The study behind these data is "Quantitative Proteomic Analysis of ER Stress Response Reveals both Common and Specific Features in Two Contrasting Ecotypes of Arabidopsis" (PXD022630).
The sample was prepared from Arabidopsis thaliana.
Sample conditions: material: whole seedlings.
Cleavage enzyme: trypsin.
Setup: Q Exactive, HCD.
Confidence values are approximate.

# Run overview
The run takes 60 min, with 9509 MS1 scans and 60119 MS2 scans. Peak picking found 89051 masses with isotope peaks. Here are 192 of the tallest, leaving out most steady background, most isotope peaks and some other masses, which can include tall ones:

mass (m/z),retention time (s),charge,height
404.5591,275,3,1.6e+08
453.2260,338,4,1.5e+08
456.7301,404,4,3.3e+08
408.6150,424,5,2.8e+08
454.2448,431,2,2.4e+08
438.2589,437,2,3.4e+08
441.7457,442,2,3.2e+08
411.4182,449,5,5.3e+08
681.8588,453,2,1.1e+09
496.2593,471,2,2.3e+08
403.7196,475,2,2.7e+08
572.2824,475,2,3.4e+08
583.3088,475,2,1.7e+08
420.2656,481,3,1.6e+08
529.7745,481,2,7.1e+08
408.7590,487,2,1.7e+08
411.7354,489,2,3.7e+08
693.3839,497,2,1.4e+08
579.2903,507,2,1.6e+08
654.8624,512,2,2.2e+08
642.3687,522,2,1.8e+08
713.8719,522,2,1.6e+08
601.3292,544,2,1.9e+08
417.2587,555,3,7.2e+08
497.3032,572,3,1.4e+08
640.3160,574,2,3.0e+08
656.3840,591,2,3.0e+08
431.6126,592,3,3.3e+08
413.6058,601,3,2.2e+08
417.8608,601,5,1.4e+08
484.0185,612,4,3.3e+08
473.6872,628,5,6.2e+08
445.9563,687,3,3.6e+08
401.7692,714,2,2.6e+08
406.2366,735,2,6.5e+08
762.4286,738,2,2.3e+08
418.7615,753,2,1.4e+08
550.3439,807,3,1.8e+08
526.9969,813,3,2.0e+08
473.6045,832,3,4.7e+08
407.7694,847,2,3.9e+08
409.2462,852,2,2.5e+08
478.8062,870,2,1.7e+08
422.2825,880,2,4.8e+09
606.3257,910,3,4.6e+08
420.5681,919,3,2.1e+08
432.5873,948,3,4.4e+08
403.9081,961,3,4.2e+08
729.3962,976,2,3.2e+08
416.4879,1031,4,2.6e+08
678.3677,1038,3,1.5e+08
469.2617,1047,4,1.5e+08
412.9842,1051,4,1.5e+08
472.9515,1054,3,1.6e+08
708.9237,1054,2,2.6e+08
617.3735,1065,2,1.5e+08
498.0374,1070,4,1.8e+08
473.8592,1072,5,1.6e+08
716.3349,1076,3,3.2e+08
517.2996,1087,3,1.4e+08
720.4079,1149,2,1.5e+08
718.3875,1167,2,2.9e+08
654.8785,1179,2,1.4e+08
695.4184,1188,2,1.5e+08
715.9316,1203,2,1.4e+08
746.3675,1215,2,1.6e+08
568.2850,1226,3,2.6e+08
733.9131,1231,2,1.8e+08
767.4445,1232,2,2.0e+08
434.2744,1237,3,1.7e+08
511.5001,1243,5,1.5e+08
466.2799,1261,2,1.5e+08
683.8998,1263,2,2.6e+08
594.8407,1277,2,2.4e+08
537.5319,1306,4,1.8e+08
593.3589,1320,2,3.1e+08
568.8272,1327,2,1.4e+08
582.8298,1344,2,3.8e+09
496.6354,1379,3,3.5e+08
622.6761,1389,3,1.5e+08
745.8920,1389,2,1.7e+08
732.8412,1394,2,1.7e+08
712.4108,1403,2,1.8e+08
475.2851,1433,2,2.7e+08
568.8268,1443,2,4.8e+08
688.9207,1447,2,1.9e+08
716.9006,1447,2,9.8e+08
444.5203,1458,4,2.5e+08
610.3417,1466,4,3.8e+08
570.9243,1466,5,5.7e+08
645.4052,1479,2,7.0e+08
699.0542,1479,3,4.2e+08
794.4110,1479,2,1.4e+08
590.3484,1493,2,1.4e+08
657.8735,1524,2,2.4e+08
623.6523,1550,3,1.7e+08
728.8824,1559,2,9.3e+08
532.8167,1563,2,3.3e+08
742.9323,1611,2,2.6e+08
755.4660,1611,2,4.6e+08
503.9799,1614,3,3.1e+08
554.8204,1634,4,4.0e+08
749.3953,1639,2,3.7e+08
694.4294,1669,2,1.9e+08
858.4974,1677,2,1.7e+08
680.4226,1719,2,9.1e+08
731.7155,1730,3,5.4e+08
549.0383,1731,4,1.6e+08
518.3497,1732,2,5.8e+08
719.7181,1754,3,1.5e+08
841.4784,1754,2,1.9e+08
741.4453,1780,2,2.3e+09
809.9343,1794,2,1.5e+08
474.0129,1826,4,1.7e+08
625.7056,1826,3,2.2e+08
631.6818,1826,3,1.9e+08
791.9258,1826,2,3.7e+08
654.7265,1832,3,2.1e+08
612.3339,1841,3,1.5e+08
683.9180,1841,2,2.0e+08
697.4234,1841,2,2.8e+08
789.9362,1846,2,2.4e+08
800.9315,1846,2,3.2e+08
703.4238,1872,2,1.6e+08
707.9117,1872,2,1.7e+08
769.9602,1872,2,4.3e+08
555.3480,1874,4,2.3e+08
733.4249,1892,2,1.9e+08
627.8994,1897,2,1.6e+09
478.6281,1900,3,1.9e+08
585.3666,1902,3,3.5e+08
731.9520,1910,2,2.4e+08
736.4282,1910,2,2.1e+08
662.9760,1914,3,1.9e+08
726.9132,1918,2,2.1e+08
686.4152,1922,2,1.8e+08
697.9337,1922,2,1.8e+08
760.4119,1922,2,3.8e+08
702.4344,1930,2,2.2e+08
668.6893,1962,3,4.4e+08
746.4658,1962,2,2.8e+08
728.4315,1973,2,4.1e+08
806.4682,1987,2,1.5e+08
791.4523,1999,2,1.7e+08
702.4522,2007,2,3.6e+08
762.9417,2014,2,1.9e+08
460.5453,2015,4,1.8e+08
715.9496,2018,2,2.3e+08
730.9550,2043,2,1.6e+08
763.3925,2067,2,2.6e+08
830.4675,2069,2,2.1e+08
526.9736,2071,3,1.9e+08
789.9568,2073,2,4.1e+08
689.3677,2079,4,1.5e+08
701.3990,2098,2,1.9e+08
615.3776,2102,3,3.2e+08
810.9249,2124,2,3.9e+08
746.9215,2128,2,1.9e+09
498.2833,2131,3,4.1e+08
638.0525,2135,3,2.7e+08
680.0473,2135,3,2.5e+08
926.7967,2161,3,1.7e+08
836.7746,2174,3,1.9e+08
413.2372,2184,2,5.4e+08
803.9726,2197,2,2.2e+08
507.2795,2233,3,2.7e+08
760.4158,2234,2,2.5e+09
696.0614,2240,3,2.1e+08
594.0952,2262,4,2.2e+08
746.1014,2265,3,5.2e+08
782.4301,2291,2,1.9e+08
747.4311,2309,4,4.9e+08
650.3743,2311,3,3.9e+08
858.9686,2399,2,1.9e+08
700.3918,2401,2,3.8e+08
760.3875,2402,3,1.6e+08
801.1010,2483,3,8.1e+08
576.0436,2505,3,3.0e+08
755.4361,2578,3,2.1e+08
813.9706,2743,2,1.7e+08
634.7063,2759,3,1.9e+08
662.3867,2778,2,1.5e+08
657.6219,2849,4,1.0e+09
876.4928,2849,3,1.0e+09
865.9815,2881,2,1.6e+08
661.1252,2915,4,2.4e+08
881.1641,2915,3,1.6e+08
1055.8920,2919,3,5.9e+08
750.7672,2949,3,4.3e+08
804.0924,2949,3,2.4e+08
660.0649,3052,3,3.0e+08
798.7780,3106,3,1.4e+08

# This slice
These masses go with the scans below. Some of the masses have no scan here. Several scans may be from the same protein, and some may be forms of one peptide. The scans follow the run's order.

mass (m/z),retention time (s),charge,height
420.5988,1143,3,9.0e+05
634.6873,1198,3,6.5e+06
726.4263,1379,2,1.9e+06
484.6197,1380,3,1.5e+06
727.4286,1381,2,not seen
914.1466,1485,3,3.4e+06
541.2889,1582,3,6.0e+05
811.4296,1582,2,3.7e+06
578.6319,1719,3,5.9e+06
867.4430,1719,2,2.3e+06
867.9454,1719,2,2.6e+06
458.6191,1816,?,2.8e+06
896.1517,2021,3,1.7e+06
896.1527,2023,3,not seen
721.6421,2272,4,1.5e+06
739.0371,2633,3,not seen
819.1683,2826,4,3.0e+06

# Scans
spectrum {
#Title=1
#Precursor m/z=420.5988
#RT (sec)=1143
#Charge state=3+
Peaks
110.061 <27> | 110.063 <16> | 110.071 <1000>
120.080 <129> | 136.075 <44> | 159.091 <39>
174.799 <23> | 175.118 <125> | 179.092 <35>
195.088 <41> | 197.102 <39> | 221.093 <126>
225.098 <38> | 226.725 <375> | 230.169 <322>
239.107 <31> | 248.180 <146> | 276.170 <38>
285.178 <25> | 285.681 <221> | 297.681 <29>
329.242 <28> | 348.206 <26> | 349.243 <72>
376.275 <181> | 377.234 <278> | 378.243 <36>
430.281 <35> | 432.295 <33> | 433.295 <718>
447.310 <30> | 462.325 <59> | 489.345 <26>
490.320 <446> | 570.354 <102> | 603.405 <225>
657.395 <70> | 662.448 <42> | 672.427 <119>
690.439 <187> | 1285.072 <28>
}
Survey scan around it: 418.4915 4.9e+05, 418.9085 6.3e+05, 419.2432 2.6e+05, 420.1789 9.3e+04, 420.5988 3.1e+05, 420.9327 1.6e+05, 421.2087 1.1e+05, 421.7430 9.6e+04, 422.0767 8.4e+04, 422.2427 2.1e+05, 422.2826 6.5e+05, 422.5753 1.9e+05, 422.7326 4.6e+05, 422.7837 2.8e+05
Assignment: (+229.16)-FLLSHGK(+229.16)
Confidence: fairly confident, 95%
Assignments: 110.071 Imm-H; 120.080 Imm-F; 195.088 int HG; 197.102 int SH-CO; 225.098 int SH; 230.169 cleaved tag; 285.681 y3²⁺; 349.243 a1; 376.275 y1; 377.234 b1; 378.243 b1+i; 433.295 y2; 462.325 a2; 490.320 b2; 570.354 y3; 603.405 b3; 657.395 y4; 662.448 a4; 672.427 b4-H2O; 690.439 b4

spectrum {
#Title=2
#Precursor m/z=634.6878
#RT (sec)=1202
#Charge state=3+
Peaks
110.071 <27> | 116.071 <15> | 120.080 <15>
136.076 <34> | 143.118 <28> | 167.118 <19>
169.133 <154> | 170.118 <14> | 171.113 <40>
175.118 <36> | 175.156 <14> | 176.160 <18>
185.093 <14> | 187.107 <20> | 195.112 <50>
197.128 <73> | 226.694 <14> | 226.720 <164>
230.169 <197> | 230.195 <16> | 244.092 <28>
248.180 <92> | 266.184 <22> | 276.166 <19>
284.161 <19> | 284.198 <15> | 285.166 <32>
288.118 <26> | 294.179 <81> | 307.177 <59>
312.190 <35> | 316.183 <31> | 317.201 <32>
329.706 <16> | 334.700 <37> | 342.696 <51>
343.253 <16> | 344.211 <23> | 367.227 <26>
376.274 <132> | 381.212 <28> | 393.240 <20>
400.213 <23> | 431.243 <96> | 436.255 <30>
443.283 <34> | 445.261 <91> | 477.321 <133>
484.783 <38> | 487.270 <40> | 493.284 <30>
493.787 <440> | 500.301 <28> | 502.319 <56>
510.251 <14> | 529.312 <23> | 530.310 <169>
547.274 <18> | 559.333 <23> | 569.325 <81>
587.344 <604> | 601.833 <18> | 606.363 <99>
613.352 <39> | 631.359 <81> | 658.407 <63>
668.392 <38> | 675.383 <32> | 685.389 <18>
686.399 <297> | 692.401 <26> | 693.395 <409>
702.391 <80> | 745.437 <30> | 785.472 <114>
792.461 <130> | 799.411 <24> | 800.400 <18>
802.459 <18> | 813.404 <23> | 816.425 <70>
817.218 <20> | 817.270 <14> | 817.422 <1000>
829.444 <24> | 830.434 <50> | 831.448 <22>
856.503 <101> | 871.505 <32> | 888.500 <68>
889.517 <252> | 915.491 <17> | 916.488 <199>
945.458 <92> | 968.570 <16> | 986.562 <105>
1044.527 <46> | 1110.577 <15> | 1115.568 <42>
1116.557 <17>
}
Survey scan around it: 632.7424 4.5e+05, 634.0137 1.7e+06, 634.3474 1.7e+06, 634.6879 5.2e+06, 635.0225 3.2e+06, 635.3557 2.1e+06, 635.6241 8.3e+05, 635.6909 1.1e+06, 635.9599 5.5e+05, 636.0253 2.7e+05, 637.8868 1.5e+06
Assignment: (+229.16)-SNVTADVPPVSETK(+229.16)
Confidence: confident, 99%
Assignments: 167.118 int PP-CO; 169.133 int VP-CO; 187.107 int VS; 195.112 int PP; 197.128 int VP; 230.169 cleaved tag; 284.161 int PVS; 288.118 int TAD; 294.179 int VPP; 317.201 b1; 376.274 y1; 381.212 int PPVS; 431.243 b2; 436.255 y6-H2O²⁺; 445.261 y6²⁺; 477.321 y2; 484.783 y7-H2O²⁺; 493.787 y7²⁺; 502.319 a3; 510.251 int PPVSE; 530.310 b3; 606.363 y3; 613.352 b4-H2O; 631.359 b4; 675.383 y4-H2O; 693.395 y4; 702.391 b5; 792.461 y5; 799.411 b6-H2O; 800.400 b6-NH3; 817.422 b6; 871.505 y6-H2O; 888.500 a7; 889.517 y6; 916.488 b7; 986.562 y7

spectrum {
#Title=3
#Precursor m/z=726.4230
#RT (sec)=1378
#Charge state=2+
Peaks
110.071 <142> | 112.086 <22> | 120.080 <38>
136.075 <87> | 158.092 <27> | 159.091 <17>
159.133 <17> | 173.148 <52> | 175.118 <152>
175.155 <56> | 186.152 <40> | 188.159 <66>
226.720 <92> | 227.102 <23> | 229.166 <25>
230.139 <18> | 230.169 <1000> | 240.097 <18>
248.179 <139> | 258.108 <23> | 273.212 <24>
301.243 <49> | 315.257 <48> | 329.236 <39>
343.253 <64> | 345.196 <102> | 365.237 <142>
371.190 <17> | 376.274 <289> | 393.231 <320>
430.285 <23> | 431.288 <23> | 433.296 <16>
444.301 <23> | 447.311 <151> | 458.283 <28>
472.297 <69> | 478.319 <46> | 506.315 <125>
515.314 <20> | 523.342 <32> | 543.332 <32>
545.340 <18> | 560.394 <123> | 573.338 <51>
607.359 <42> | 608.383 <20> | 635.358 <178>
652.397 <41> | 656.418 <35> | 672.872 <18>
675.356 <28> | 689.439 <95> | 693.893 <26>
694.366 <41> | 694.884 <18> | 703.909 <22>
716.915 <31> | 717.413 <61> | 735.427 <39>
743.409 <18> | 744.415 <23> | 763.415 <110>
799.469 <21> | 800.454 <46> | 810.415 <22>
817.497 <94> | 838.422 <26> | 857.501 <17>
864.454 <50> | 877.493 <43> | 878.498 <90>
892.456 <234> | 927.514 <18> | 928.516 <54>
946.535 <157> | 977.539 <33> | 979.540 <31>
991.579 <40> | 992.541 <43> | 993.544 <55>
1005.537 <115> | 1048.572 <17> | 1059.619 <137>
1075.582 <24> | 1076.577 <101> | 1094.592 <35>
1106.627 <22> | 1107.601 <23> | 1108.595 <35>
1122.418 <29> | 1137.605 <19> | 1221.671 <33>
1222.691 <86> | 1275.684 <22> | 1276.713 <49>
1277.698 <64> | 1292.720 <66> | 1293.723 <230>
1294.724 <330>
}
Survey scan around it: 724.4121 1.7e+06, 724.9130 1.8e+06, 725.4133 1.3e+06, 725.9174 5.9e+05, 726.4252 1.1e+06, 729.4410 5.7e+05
Assignment: (+229.16)-YIEQELAK(+229.16)
Confidence: confident, 99%
Assignments: 136.075 Imm-Y; 230.169 cleaved tag; 365.237 a1; 371.190 int IEQ; 376.274 y1; 393.231 b1; 430.285 y2-NH3; 447.311 y2; 478.319 a2; 506.315 b2; 560.394 y3; 607.359 a3; 635.358 b3; 689.439 y4; 717.413 precursor-H2O²⁺; 735.427 a4; 763.415 b4; 817.497 y5; 864.454 a5; 892.456 b5; 946.535 y6; 977.539 a6; 1005.537 b6; 1048.572 a7; 1059.619 y7; 1076.577 b7

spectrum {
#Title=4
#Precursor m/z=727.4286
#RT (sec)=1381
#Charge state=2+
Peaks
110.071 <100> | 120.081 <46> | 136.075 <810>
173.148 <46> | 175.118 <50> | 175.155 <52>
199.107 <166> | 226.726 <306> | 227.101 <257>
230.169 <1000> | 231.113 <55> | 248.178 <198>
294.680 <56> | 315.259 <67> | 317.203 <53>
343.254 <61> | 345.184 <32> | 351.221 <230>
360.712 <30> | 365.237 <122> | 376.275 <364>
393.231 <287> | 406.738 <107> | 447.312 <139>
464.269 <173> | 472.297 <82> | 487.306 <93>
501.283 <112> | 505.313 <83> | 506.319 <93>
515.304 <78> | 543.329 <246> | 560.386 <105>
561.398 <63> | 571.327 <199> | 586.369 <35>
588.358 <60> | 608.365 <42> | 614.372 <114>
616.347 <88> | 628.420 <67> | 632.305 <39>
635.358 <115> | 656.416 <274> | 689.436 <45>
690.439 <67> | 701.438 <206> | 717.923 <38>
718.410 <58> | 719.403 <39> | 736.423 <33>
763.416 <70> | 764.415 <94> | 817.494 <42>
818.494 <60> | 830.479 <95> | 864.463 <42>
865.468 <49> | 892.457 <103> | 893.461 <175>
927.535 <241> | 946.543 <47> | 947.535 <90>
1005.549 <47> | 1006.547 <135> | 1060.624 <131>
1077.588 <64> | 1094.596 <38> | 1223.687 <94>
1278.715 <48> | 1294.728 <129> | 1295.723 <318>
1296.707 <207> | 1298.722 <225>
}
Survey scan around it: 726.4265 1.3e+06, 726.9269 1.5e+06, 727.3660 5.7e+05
Assignment: (+229.16)-YIEQELAK(+229.16) picked at isotope +2
Confidence: confident, 99%
Assignments: 136.075 Imm-Y; 230.169 cleaved tag; 365.237 a1; 376.275 y1; 393.231 b1; 447.312 y2; 506.319 b2; 560.386 y3; 561.398 y3+i; 635.358 b3; 689.436 y4; 690.439 y4+i; 717.923 precursor-NH3²⁺; 763.416 b4; 764.415 b4+i; 817.494 y5; 818.494 y5+i; 864.463 a5; 865.468 a5+i; 892.457 b5; 893.461 b5+i; 946.543 y6; 947.535 y6+i; 1005.549 b6; 1006.547 b6+i

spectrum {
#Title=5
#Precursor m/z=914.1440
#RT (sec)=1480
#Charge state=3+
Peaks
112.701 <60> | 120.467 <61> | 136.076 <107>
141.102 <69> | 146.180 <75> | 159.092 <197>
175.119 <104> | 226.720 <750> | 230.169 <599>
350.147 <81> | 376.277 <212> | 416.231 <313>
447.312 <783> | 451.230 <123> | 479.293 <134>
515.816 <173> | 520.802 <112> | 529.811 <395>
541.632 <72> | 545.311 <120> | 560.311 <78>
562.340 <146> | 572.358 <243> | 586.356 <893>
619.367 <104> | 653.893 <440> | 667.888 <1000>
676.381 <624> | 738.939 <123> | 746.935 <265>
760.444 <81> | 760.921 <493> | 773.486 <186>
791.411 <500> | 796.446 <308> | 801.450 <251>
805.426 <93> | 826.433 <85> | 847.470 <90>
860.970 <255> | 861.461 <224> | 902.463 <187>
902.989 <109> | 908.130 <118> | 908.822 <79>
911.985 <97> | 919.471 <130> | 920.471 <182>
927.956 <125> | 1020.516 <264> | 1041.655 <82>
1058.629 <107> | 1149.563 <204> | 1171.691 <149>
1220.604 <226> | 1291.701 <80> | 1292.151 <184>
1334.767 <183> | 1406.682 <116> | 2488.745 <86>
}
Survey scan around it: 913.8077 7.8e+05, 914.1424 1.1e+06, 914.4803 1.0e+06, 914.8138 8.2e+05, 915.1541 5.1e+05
Assignment: (+229.16)-ADK(+229.16)PSTLYWAETQDGGDAK(+229.16)
Confidence: confident, 99%
Assignments: 136.076 Imm-Y; 159.092 Imm-W; 230.169 cleaved tag; 350.147 int YW; 376.277 y1; 416.231 b2; 447.312 y2; 451.230 y7-H2O²⁺; 479.293 b5²⁺; 520.802 b6-H2O²⁺; 529.811 b6²⁺; 545.311 y3-NH3; 562.340 y3; 586.356 b7²⁺; 619.367 y4; 667.888 b8²⁺; 676.381 y5; 760.921 b9²⁺; 773.486 b3; 791.411 y6; 796.446 b10²⁺; 860.970 b11²⁺; 861.461 b11²⁺+i; 902.989 b12-NH3²⁺; 908.130 precursor-H2O³⁺; 919.471 y7; 1020.516 y8; 1058.629 b6; 1149.563 y9; 1171.691 b7; 1220.604 y10; 1334.767 b8; 1406.682 y11

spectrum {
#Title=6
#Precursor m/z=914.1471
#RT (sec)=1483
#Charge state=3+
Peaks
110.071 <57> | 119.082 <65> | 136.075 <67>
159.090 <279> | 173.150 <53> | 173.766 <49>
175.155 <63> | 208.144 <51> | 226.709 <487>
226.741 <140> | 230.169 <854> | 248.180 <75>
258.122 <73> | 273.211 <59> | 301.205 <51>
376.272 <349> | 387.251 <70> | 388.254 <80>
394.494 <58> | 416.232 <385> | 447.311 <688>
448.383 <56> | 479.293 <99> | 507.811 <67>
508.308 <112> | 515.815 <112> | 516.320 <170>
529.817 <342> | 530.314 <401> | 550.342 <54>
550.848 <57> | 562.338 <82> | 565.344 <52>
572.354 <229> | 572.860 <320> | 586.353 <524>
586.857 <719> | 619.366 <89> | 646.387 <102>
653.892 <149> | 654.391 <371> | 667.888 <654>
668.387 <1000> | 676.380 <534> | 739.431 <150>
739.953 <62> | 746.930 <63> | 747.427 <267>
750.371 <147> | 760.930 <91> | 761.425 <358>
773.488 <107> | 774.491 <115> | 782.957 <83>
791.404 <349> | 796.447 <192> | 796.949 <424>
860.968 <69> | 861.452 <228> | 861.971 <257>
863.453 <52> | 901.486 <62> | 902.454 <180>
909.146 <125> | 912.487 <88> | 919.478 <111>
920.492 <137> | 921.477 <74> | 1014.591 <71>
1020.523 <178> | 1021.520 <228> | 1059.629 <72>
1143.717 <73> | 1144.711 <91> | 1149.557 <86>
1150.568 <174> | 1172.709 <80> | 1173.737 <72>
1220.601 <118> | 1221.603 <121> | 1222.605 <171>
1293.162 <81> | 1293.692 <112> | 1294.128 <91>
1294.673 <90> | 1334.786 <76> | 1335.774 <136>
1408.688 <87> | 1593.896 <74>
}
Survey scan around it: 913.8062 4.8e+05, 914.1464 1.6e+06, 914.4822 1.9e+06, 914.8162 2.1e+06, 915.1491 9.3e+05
Same precursor as scan 5 and at about the same time. Recurring here: scan 5's y3, y4, y5, y6, y7, y8, y9 and y10.
Assignment: (+229.16)-ADK(+229.16)PSTLYWAETQDGGDAK(+229.16)
Confidence: confident, 99%
Assignments: 136.075 Imm-Y; 159.090 Imm-W; 230.169 cleaved tag; 273.211 a1; 301.205 b1; 376.272 y1; 387.251 b3²⁺; 416.232 b2; 447.311 y2; 479.293 b5²⁺; 529.817 b6²⁺; 530.314 b6²⁺+i; 562.338 y3; 586.353 b7²⁺; 586.857 b7²⁺+i; 619.366 y4; 667.888 b8²⁺; 668.387 b8²⁺+i; 676.380 y5; 760.930 b9²⁺; 773.488 b3; 791.404 y6; 796.447 b10²⁺; 860.968 b11²⁺; 902.454 y7-NH3; 919.478 y7; 1020.523 y8; 1021.520 y8+i; 1149.557 y9; 1220.601 y10; 1221.603 y10+i; 1222.605 y10+2i; 1334.786 b8

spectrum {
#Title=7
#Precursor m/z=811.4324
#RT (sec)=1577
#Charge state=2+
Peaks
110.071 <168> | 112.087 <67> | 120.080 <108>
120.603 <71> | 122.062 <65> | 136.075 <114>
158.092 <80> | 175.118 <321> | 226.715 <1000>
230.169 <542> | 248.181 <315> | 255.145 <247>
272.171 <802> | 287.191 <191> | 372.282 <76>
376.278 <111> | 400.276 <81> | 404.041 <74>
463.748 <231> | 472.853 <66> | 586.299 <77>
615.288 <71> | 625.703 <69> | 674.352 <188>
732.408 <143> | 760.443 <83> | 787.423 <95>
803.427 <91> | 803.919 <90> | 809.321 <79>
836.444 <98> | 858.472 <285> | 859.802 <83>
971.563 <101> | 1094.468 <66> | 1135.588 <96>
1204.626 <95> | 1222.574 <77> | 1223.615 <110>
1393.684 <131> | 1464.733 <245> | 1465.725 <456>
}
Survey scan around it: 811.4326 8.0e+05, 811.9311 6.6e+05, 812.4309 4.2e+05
Assignment: (+229.16)-GIC(+57.02)NIALYSEPR
Confidence: confident, 99%
Assignments: 112.087 Imm-R-NH3; 136.075 Imm-Y; 158.092 y1-NH3; 175.118 y1; 230.169 cleaved tag; 255.145 y2-NH3; 272.171 y2; 287.191 b1; 372.282 a2; 400.276 b2; 674.352 b4; 787.423 b5; 858.472 b6; 971.563 b7; 1204.626 b9-NH3; 1222.574 y10

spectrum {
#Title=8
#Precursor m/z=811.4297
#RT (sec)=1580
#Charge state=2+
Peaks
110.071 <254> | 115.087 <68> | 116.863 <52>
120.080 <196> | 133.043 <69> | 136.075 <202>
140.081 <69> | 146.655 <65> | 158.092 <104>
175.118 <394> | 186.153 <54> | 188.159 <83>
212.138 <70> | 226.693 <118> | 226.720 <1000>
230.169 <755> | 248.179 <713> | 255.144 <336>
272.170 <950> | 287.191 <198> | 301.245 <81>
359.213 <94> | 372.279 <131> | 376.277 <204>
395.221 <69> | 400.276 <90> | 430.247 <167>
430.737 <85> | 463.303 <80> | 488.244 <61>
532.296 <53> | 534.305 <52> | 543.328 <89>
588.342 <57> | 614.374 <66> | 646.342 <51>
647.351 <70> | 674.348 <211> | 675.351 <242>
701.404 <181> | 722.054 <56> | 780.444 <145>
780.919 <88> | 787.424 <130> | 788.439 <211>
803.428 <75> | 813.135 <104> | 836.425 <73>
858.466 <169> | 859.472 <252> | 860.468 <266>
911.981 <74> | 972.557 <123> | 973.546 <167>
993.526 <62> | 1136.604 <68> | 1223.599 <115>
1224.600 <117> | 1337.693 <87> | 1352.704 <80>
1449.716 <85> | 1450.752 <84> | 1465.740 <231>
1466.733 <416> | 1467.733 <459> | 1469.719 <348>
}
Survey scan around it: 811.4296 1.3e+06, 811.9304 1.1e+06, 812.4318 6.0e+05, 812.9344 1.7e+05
The same precursor as scan 7 and at about the same time. The peaks in common include that scan's b1, b2, b4, b5, b6, y1 and y2.
Assignment: (+229.16)-GIC(+57.02)NIALYSEPR
Confidence: confident, 99%
Assignments: 133.043 Imm-C(cam); 136.075 Imm-Y; 158.092 y1-NH3; 175.118 y1; 230.169 cleaved tag; 255.144 y2-NH3; 272.170 y2; 287.191 b1; 372.279 a2; 400.276 b2; 488.244 y4; 646.342 a4; 674.348 b4; 787.424 b5; 858.466 b6

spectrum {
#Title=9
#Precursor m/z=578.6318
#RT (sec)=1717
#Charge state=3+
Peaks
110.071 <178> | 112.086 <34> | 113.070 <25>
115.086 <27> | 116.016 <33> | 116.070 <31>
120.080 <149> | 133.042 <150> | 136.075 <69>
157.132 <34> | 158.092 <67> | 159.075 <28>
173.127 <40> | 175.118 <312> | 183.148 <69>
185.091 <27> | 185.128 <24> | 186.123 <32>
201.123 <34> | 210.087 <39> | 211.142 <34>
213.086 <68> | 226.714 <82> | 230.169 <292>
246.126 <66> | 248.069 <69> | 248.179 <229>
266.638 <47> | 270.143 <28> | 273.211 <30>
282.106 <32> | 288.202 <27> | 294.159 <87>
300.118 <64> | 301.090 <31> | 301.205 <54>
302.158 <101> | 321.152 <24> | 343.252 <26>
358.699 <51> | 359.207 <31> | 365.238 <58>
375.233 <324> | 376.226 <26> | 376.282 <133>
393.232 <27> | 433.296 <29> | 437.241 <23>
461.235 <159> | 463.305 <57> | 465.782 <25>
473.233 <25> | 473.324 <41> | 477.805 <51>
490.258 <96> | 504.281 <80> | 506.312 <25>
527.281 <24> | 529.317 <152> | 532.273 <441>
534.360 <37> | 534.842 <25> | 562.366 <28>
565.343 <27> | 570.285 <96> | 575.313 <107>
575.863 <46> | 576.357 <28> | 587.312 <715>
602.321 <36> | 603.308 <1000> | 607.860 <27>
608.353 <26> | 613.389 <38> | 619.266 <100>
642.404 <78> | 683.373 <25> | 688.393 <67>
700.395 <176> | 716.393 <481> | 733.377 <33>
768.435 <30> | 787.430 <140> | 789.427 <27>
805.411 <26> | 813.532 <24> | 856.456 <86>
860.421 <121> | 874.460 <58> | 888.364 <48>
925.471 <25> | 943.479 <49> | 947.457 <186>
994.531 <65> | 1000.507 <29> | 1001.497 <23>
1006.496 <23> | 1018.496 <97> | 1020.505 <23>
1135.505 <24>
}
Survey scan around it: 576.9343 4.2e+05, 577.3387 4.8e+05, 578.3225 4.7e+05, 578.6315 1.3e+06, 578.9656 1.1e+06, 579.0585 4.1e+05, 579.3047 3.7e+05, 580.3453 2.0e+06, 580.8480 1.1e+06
Assignment: (+229.16)-AC(+57.02)AALASC(+57.02)LPDSLR
Confidence: confident, 99%
Assignments: 112.086 Imm-R-NH3; 133.042 Imm-C(cam); 157.132 int AL-CO; 158.092 y1-NH3; 159.075 int AS; 173.127 int SL-CO; 175.118 y1; 183.148 int LP-CO; 185.091 int PD-CO; 185.128 int AL; 201.123 int SL; 211.142 int LP; 213.086 int PD; 230.169 cleaved tag; 248.069 int SC(+57.02); 273.211 a1; 282.106 int PDS-H2O; 288.202 y2; 294.159 y5²⁺; 300.118 int PDS; 301.205 b1; 375.233 y3; 461.235 b2; 473.233 y4-NH3; 490.258 y4; 504.281 a3; 532.273 b3; 570.285 y5-NH3; 575.313 a4; 587.312 y5; 603.308 b4; 683.373 y6-NH3; 688.393 a5; 700.395 y6; 716.393 b5; 787.430 b6; 856.456 b7-H2O; 860.421 y7; 874.460 b7; 947.457 y8; 1018.496 y9

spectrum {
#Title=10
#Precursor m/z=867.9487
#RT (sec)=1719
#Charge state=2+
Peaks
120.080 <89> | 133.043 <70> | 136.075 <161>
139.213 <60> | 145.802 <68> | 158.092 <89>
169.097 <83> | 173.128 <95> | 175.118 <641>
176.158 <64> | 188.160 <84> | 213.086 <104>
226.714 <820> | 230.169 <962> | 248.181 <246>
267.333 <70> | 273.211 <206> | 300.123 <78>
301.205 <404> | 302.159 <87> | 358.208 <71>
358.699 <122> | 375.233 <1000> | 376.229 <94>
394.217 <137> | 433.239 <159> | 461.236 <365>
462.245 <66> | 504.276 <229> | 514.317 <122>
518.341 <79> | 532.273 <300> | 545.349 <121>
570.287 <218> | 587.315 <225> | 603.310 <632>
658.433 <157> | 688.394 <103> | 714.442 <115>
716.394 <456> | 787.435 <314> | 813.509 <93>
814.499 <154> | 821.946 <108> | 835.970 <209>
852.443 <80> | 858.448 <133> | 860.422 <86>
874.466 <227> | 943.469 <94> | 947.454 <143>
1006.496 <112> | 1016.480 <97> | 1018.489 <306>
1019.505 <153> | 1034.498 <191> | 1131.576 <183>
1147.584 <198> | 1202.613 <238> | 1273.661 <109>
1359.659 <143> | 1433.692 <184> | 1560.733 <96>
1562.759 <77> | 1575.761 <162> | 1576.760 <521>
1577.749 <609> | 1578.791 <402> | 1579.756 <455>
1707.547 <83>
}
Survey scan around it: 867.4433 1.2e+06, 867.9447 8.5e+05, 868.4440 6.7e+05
Assignment: (+229.16)-AC(+57.02)AALASC(+57.02)LPDSLR picked at isotope +1
Confidence: confident, 99%
Assignments: 133.043 Imm-C(cam); 158.092 y1-NH3; 175.118 y1; 213.086 int PD; 230.169 cleaved tag; 273.211 a1; 300.123 int PDS; 301.205 b1; 358.208 y3-NH3; 375.233 y3; 376.229 y3+i; 433.239 a2; 461.236 b2; 462.245 b2+i; 504.276 a3; 532.273 b3; 570.287 y5-NH3; 587.315 y5; 603.310 b4; 688.394 a5; 716.394 b5; 787.435 b6; 858.448 precursor-H2O²⁺; 860.422 y7; 874.466 b7; 947.454 y8; 1006.496 a8; 1016.480 b8-H2O; 1018.489 y9; 1019.505 y9+i; 1034.498 b8; 1131.576 y10; 1147.584 b9; 1202.613 y11; 1273.661 y12; 1359.659 b11; 1433.692 y13

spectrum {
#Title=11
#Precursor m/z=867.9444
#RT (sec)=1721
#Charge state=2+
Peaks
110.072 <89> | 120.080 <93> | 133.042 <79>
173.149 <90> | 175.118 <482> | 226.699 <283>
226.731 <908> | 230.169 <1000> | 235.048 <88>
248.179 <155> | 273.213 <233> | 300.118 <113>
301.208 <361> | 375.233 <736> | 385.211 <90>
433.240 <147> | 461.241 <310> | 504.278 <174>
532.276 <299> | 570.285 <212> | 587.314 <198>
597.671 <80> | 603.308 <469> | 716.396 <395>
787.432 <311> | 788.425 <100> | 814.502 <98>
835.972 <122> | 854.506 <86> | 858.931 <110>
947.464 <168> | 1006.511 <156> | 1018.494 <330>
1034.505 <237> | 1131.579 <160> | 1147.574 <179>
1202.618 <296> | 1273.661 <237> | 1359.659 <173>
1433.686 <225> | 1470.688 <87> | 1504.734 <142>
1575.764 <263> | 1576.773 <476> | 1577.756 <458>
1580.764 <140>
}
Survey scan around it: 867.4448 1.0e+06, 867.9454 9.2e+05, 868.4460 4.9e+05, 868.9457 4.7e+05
Assignment: (+229.16)-AC(+57.02)AALASC(+57.02)LPDSLR picked at isotope +1
Confidence: confident, 99%
Assignments: 133.042 Imm-C(cam); 175.118 y1; 230.169 cleaved tag; 273.213 a1; 300.118 int PDS; 301.208 b1; 375.233 y3; 433.240 a2; 461.241 b2; 504.278 a3; 532.276 b3; 570.285 y5-NH3; 587.314 y5; 603.308 b4; 716.396 b5; 787.432 b6; 788.425 b6+i; 858.931 precursor-NH3²⁺; 947.464 y8; 1006.511 a8; 1018.494 y9; 1034.505 b8; 1131.579 y10; 1147.574 b9; 1202.618 y11; 1273.661 y12; 1359.659 b11; 1433.686 y13

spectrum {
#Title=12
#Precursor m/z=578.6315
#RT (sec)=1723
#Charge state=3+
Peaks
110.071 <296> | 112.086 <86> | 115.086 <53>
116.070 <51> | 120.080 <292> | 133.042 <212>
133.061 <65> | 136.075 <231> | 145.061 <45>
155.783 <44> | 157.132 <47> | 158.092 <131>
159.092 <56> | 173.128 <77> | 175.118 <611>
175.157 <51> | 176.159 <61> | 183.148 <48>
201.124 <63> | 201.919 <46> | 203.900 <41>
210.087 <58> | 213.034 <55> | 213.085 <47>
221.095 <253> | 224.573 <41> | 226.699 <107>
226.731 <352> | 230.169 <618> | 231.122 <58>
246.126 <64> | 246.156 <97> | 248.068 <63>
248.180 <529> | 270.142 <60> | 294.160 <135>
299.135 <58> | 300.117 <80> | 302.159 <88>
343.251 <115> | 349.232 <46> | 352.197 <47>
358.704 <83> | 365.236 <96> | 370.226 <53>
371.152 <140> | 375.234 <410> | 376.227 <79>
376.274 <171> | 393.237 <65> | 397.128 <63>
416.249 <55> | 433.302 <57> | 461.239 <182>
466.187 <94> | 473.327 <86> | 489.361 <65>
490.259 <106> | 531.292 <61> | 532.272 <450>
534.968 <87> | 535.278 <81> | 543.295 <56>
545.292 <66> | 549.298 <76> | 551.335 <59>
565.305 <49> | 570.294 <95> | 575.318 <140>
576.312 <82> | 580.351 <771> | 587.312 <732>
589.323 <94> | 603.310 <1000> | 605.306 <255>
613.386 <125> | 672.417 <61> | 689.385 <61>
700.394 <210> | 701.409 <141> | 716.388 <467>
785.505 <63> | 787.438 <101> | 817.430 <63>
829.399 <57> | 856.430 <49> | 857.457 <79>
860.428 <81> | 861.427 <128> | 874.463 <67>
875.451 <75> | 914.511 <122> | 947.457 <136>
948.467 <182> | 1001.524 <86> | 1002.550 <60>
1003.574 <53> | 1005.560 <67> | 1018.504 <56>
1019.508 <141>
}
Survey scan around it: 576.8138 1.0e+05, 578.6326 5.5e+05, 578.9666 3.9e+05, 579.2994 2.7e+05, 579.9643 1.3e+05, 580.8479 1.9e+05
Same precursor as scan 9 and at about the same time. Shared peaks include that scan's y3, y4, y5, y5²⁺, y6, y7, y8 and y9.
Assignment: (+229.16)-AC(+57.02)AALASC(+57.02)LPDSLR
Confidence: confident, 99%
Assignments: 112.086 Imm-R-NH3; 133.042 Imm-C(cam); 158.092 y1-NH3; 175.118 y1; 230.169 cleaved tag; 294.160 y5²⁺; 300.117 int PDS; 375.234 y3; 461.239 b2; 490.259 y4; 532.272 b3; 575.318 a4; 576.312 a4+i; 587.312 y5; 603.310 b4; 700.394 y6; 701.409 y6+i; 716.388 b5; 787.438 b6; 860.428 y7; 874.463 b7; 947.457 y8; 1018.504 y9

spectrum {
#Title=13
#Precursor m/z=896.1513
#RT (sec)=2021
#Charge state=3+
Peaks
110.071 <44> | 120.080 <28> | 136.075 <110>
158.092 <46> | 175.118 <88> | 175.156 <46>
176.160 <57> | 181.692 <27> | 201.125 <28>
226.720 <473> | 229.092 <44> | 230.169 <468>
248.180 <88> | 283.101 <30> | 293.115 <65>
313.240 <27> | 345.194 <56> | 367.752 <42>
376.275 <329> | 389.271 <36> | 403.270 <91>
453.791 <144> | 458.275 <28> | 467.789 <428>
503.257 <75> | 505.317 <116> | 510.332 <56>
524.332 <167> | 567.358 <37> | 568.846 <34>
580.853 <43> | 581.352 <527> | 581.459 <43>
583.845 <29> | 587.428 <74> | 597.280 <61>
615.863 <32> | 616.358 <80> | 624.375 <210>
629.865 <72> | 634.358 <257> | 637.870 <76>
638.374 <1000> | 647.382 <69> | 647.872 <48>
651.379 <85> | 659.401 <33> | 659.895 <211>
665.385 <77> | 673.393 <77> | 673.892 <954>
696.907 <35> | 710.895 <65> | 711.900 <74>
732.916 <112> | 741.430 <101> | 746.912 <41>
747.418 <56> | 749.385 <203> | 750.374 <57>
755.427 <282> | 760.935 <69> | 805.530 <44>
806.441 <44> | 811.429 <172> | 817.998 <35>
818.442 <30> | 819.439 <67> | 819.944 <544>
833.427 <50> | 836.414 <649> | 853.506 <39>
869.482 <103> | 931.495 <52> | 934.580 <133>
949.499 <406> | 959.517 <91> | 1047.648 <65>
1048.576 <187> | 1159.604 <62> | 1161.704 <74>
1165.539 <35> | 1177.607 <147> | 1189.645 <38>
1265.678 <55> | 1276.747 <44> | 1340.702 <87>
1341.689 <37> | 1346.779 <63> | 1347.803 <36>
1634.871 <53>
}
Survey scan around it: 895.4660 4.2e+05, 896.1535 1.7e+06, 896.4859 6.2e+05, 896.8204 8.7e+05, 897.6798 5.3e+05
Assignment: (+229.16)-K(+229.16)FAEINNAYEVLSDEEK(+229.16)
Confidence: confident, 99%
Assignments: 120.080 Imm-F; 136.075 Imm-Y; 201.125 int LS; 229.092 int NN; 230.169 cleaved tag; 293.115 int YE; 367.752 b2²⁺; 376.275 y1; 403.270 b3²⁺; 467.789 b4²⁺; 505.317 y2; 524.332 b5²⁺; 581.352 b6²⁺; 587.428 b1; 629.865 b7-NH3²⁺; 634.358 y3; 638.374 b7²⁺; 665.385 b8-NH3²⁺; 673.892 b8²⁺; 746.912 b9-NH3²⁺; 747.418 b9-NH3²⁺+i; 749.385 y4; 755.427 b9²⁺; 805.530 b3; 811.429 b10-NH3²⁺; 819.944 b10²⁺; 836.414 y5; 869.482 b11²⁺; 931.495 y6-H2O; 934.580 b4; 949.499 y6; 1047.648 b5; 1048.576 y7; 1159.604 y8-H2O; 1161.704 b6; 1177.607 y8; 1346.779 b8; 1347.803 b8+i

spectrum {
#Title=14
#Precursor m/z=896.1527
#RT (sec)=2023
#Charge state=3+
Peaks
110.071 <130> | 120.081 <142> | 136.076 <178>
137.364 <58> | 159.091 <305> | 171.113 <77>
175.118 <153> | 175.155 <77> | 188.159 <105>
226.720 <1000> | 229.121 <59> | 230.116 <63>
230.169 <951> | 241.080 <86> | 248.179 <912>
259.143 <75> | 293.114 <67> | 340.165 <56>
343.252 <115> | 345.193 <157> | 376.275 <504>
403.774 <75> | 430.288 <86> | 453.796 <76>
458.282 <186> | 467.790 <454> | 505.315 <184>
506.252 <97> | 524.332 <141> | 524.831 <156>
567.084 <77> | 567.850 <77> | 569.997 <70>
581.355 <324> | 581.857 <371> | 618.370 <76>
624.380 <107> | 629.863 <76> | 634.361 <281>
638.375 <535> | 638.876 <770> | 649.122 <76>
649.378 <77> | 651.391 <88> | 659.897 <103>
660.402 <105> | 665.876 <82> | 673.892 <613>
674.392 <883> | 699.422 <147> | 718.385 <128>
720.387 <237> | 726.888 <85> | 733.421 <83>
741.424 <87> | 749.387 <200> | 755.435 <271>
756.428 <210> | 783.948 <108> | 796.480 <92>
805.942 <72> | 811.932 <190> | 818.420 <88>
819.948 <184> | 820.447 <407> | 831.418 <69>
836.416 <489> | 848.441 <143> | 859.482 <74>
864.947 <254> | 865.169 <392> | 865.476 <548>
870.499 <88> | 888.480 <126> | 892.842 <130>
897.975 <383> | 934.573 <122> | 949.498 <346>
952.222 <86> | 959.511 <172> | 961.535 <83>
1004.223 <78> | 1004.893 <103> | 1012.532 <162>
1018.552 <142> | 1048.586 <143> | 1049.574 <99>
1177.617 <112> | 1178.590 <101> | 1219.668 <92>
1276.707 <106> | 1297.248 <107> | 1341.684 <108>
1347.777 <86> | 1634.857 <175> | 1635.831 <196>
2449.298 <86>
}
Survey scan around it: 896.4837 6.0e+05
Same precursor as scan 13 and at about the same time. Recurring here: that scan's b10²⁺, y1, y2, y3, y4, y5, y6 and y8.
Assignment: (+229.16)-K(+229.16)FAEINNAYEVLSDEEK(+229.16)
Confidence: confident, 99%
Assignments: 120.081 Imm-F; 136.076 Imm-Y; 230.169 cleaved tag; 376.275 y1; 467.790 b4²⁺; 505.315 y2; 524.332 b5²⁺; 524.831 b5²⁺+i; 581.355 b6²⁺; 581.857 b6²⁺+i; 629.863 b7-NH3²⁺; 634.361 y3; 638.375 b7²⁺; 638.876 b7²⁺+i; 673.892 b8²⁺; 674.392 b8²⁺+i; 749.387 y4; 819.948 b10²⁺; 836.416 y5; 934.573 b4; 949.498 y6; 1177.617 y8

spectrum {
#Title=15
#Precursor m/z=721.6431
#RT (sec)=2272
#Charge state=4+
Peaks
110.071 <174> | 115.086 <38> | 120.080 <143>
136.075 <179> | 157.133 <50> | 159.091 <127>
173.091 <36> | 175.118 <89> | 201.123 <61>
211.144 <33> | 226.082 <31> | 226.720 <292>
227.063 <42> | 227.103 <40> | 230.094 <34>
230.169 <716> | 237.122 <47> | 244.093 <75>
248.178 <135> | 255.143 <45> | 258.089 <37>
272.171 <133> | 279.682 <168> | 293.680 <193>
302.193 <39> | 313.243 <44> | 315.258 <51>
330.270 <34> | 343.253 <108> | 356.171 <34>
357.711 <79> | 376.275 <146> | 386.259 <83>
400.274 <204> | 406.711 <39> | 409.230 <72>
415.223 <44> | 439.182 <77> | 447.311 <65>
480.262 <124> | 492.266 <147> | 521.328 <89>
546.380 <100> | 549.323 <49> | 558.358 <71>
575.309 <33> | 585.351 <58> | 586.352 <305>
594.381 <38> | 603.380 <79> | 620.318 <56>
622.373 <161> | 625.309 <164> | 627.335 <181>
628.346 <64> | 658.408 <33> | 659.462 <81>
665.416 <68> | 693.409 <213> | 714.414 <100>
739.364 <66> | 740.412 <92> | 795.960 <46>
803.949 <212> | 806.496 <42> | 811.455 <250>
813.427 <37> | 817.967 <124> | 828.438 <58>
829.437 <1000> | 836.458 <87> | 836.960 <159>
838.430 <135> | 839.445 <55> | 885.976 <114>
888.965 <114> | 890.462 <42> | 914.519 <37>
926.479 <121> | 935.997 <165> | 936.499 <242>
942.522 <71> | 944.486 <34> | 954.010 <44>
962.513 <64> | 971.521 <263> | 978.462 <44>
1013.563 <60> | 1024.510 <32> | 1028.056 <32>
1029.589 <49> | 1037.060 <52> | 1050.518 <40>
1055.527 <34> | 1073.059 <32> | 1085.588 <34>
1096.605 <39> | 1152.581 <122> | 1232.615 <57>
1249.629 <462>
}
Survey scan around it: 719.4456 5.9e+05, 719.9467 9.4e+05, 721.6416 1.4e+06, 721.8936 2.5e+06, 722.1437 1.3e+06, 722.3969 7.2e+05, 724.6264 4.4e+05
Assignment: (+229.16)-LGWQDIATYK(+229.16)PPEDALFAHPR
Confidence: confident, 99%
Assignments: 110.071 Imm-H; 120.080 Imm-F; 136.075 Imm-Y; 159.091 Imm-W; 173.091 int AT; 175.118 y1; 227.103 int PE; 230.169 cleaved tag; 244.093 int QD; 255.143 y2-NH3; 272.171 y2; 315.258 a1; 343.253 b1; 356.171 int FAH; 400.274 b2; 409.230 y3; 439.182 int PPED; 480.262 y4; 521.328 int YK(+229.16); 558.358 a3; 575.309 y18⁴⁺; 586.352 b3; 622.373 int TYK(+229.16); 625.309 y11²⁺; 627.335 y5; 628.346 y5+i; 693.409 int ATYK(+229.16); 714.414 b4; 740.412 y6; 803.949 y12²⁺; 811.455 y7; 817.967 b10²⁺; 829.437 b5; 914.519 a6; 926.479 y8; 935.997 y14²⁺; 936.499 y14²⁺+i; 942.522 b6; 962.513 y15-H2O²⁺; 971.521 y15²⁺; 1013.563 b7; 1028.056 y16²⁺; 1037.060 b14²⁺; 1055.527 y9; 1085.588 y17²⁺; 1096.605 b8-H2O; 1152.581 y10; 1232.615 y11-NH3; 1249.629 y11

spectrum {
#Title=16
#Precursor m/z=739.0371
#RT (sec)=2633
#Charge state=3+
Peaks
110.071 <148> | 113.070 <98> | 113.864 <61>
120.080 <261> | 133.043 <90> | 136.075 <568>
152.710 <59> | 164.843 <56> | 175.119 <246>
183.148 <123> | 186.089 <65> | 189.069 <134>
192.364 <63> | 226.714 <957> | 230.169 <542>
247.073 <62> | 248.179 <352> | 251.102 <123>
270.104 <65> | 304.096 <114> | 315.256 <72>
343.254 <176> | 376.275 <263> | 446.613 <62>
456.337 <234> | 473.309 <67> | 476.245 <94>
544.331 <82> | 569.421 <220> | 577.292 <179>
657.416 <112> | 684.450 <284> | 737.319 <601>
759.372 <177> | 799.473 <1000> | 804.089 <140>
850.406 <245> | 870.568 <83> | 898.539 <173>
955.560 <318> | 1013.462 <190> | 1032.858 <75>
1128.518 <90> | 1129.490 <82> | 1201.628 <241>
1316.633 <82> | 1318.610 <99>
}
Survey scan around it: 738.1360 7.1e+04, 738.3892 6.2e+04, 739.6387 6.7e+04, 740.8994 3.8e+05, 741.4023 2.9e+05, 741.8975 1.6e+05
Assignment: (+229.16)-ILLDDVGMDYIC(+57.02)TTAER picked at isotope +1
Confidence: confident, 99%
Assignments: 133.043 Imm-C(cam); 136.075 Imm-Y; 175.119 y1; 189.069 int GM; 230.169 cleaved tag; 247.073 int MD; 304.096 int GMD; 315.256 a1; 343.254 b1; 456.337 b2; 476.245 y4; 569.421 b3; 577.292 y5; 684.450 b4; 737.319 y6; 799.473 b5; 850.406 y7; 898.539 b6; 955.560 b7; 1013.462 y8; 1201.628 b9

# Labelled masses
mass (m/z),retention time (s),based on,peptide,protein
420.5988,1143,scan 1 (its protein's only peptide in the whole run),(+229.16)-FLLSHGK(+229.16),RUS2 (rests on one peptide)
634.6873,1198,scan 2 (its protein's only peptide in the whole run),(+229.16)-SNVTADVPPVSETK(+229.16),THF1 (rests on one peptide)
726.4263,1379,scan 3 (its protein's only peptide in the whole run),(+229.16)-YIEQELAK(+229.16),CSU2 (rests on one peptide)
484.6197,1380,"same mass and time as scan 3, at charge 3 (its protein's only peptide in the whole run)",(+229.16)-YIEQELAK(+229.16),CSU2 (rests on one peptide)
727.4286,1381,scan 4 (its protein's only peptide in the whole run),(+229.16)-YIEQELAK(+229.16) picked at isotope +2,CSU2 (rests on one peptide)
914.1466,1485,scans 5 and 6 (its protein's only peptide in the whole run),(+229.16)-ADK(+229.16)PSTLYWAETQDGGDAK(+229.16),"Probable glutamyl endopeptidase, chloroplastic (A0A178VYA2) (rests on one peptide)"
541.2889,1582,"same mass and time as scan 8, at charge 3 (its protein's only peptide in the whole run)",(+229.16)-GIC(+57.02)NIALYSEPR,SNAT2 (rests on one peptide)
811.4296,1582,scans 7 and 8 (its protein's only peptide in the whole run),(+229.16)-GIC(+57.02)NIALYSEPR,SNAT2 (rests on one peptide)
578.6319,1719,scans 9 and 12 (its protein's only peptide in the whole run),(+229.16)-AC(+57.02)AALASC(+57.02)LPDSLR,Cell differentiation protein RCD1 homolog (A0A384KHS9) (rests on one peptide)
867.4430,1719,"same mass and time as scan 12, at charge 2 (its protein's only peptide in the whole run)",(+229.16)-AC(+57.02)AALASC(+57.02)LPDSLR,Cell differentiation protein RCD1 homolog (A0A384KHS9) (rests on one peptide)
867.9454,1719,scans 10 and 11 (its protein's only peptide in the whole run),(+229.16)-AC(+57.02)AALASC(+57.02)LPDSLR picked at isotope +1,Cell differentiation protein RCD1 homolog (A0A384KHS9) (rests on one peptide)
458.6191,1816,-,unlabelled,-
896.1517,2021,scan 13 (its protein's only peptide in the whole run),(+229.16)-K(+229.16)FAEINNAYEVLSDEEK(+229.16),ERDJ3B (rests on one peptide)
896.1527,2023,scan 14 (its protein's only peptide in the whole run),(+229.16)-K(+229.16)FAEINNAYEVLSDEEK(+229.16),ERDJ3B (rests on one peptide)
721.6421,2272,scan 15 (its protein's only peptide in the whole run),(+229.16)-LGWQDIATYK(+229.16)PPEDALFAHPR,RNC1 (rests on one peptide)
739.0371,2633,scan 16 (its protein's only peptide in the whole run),(+229.16)-ILLDDVGMDYIC(+57.02)TTAER picked at isotope +1,Cell differentiation protein RCD1 homolog (A0A384KHS9) (rests on one peptide)
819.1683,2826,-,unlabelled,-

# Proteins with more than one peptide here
- Scans 9, 10, 11, 12 and 16: 2 peptides of Cell differentiation protein RCD1 homolog (At3g20800, A0A384KHS9). These scans cover residues 205-221 and 261-274 of its 316 residues.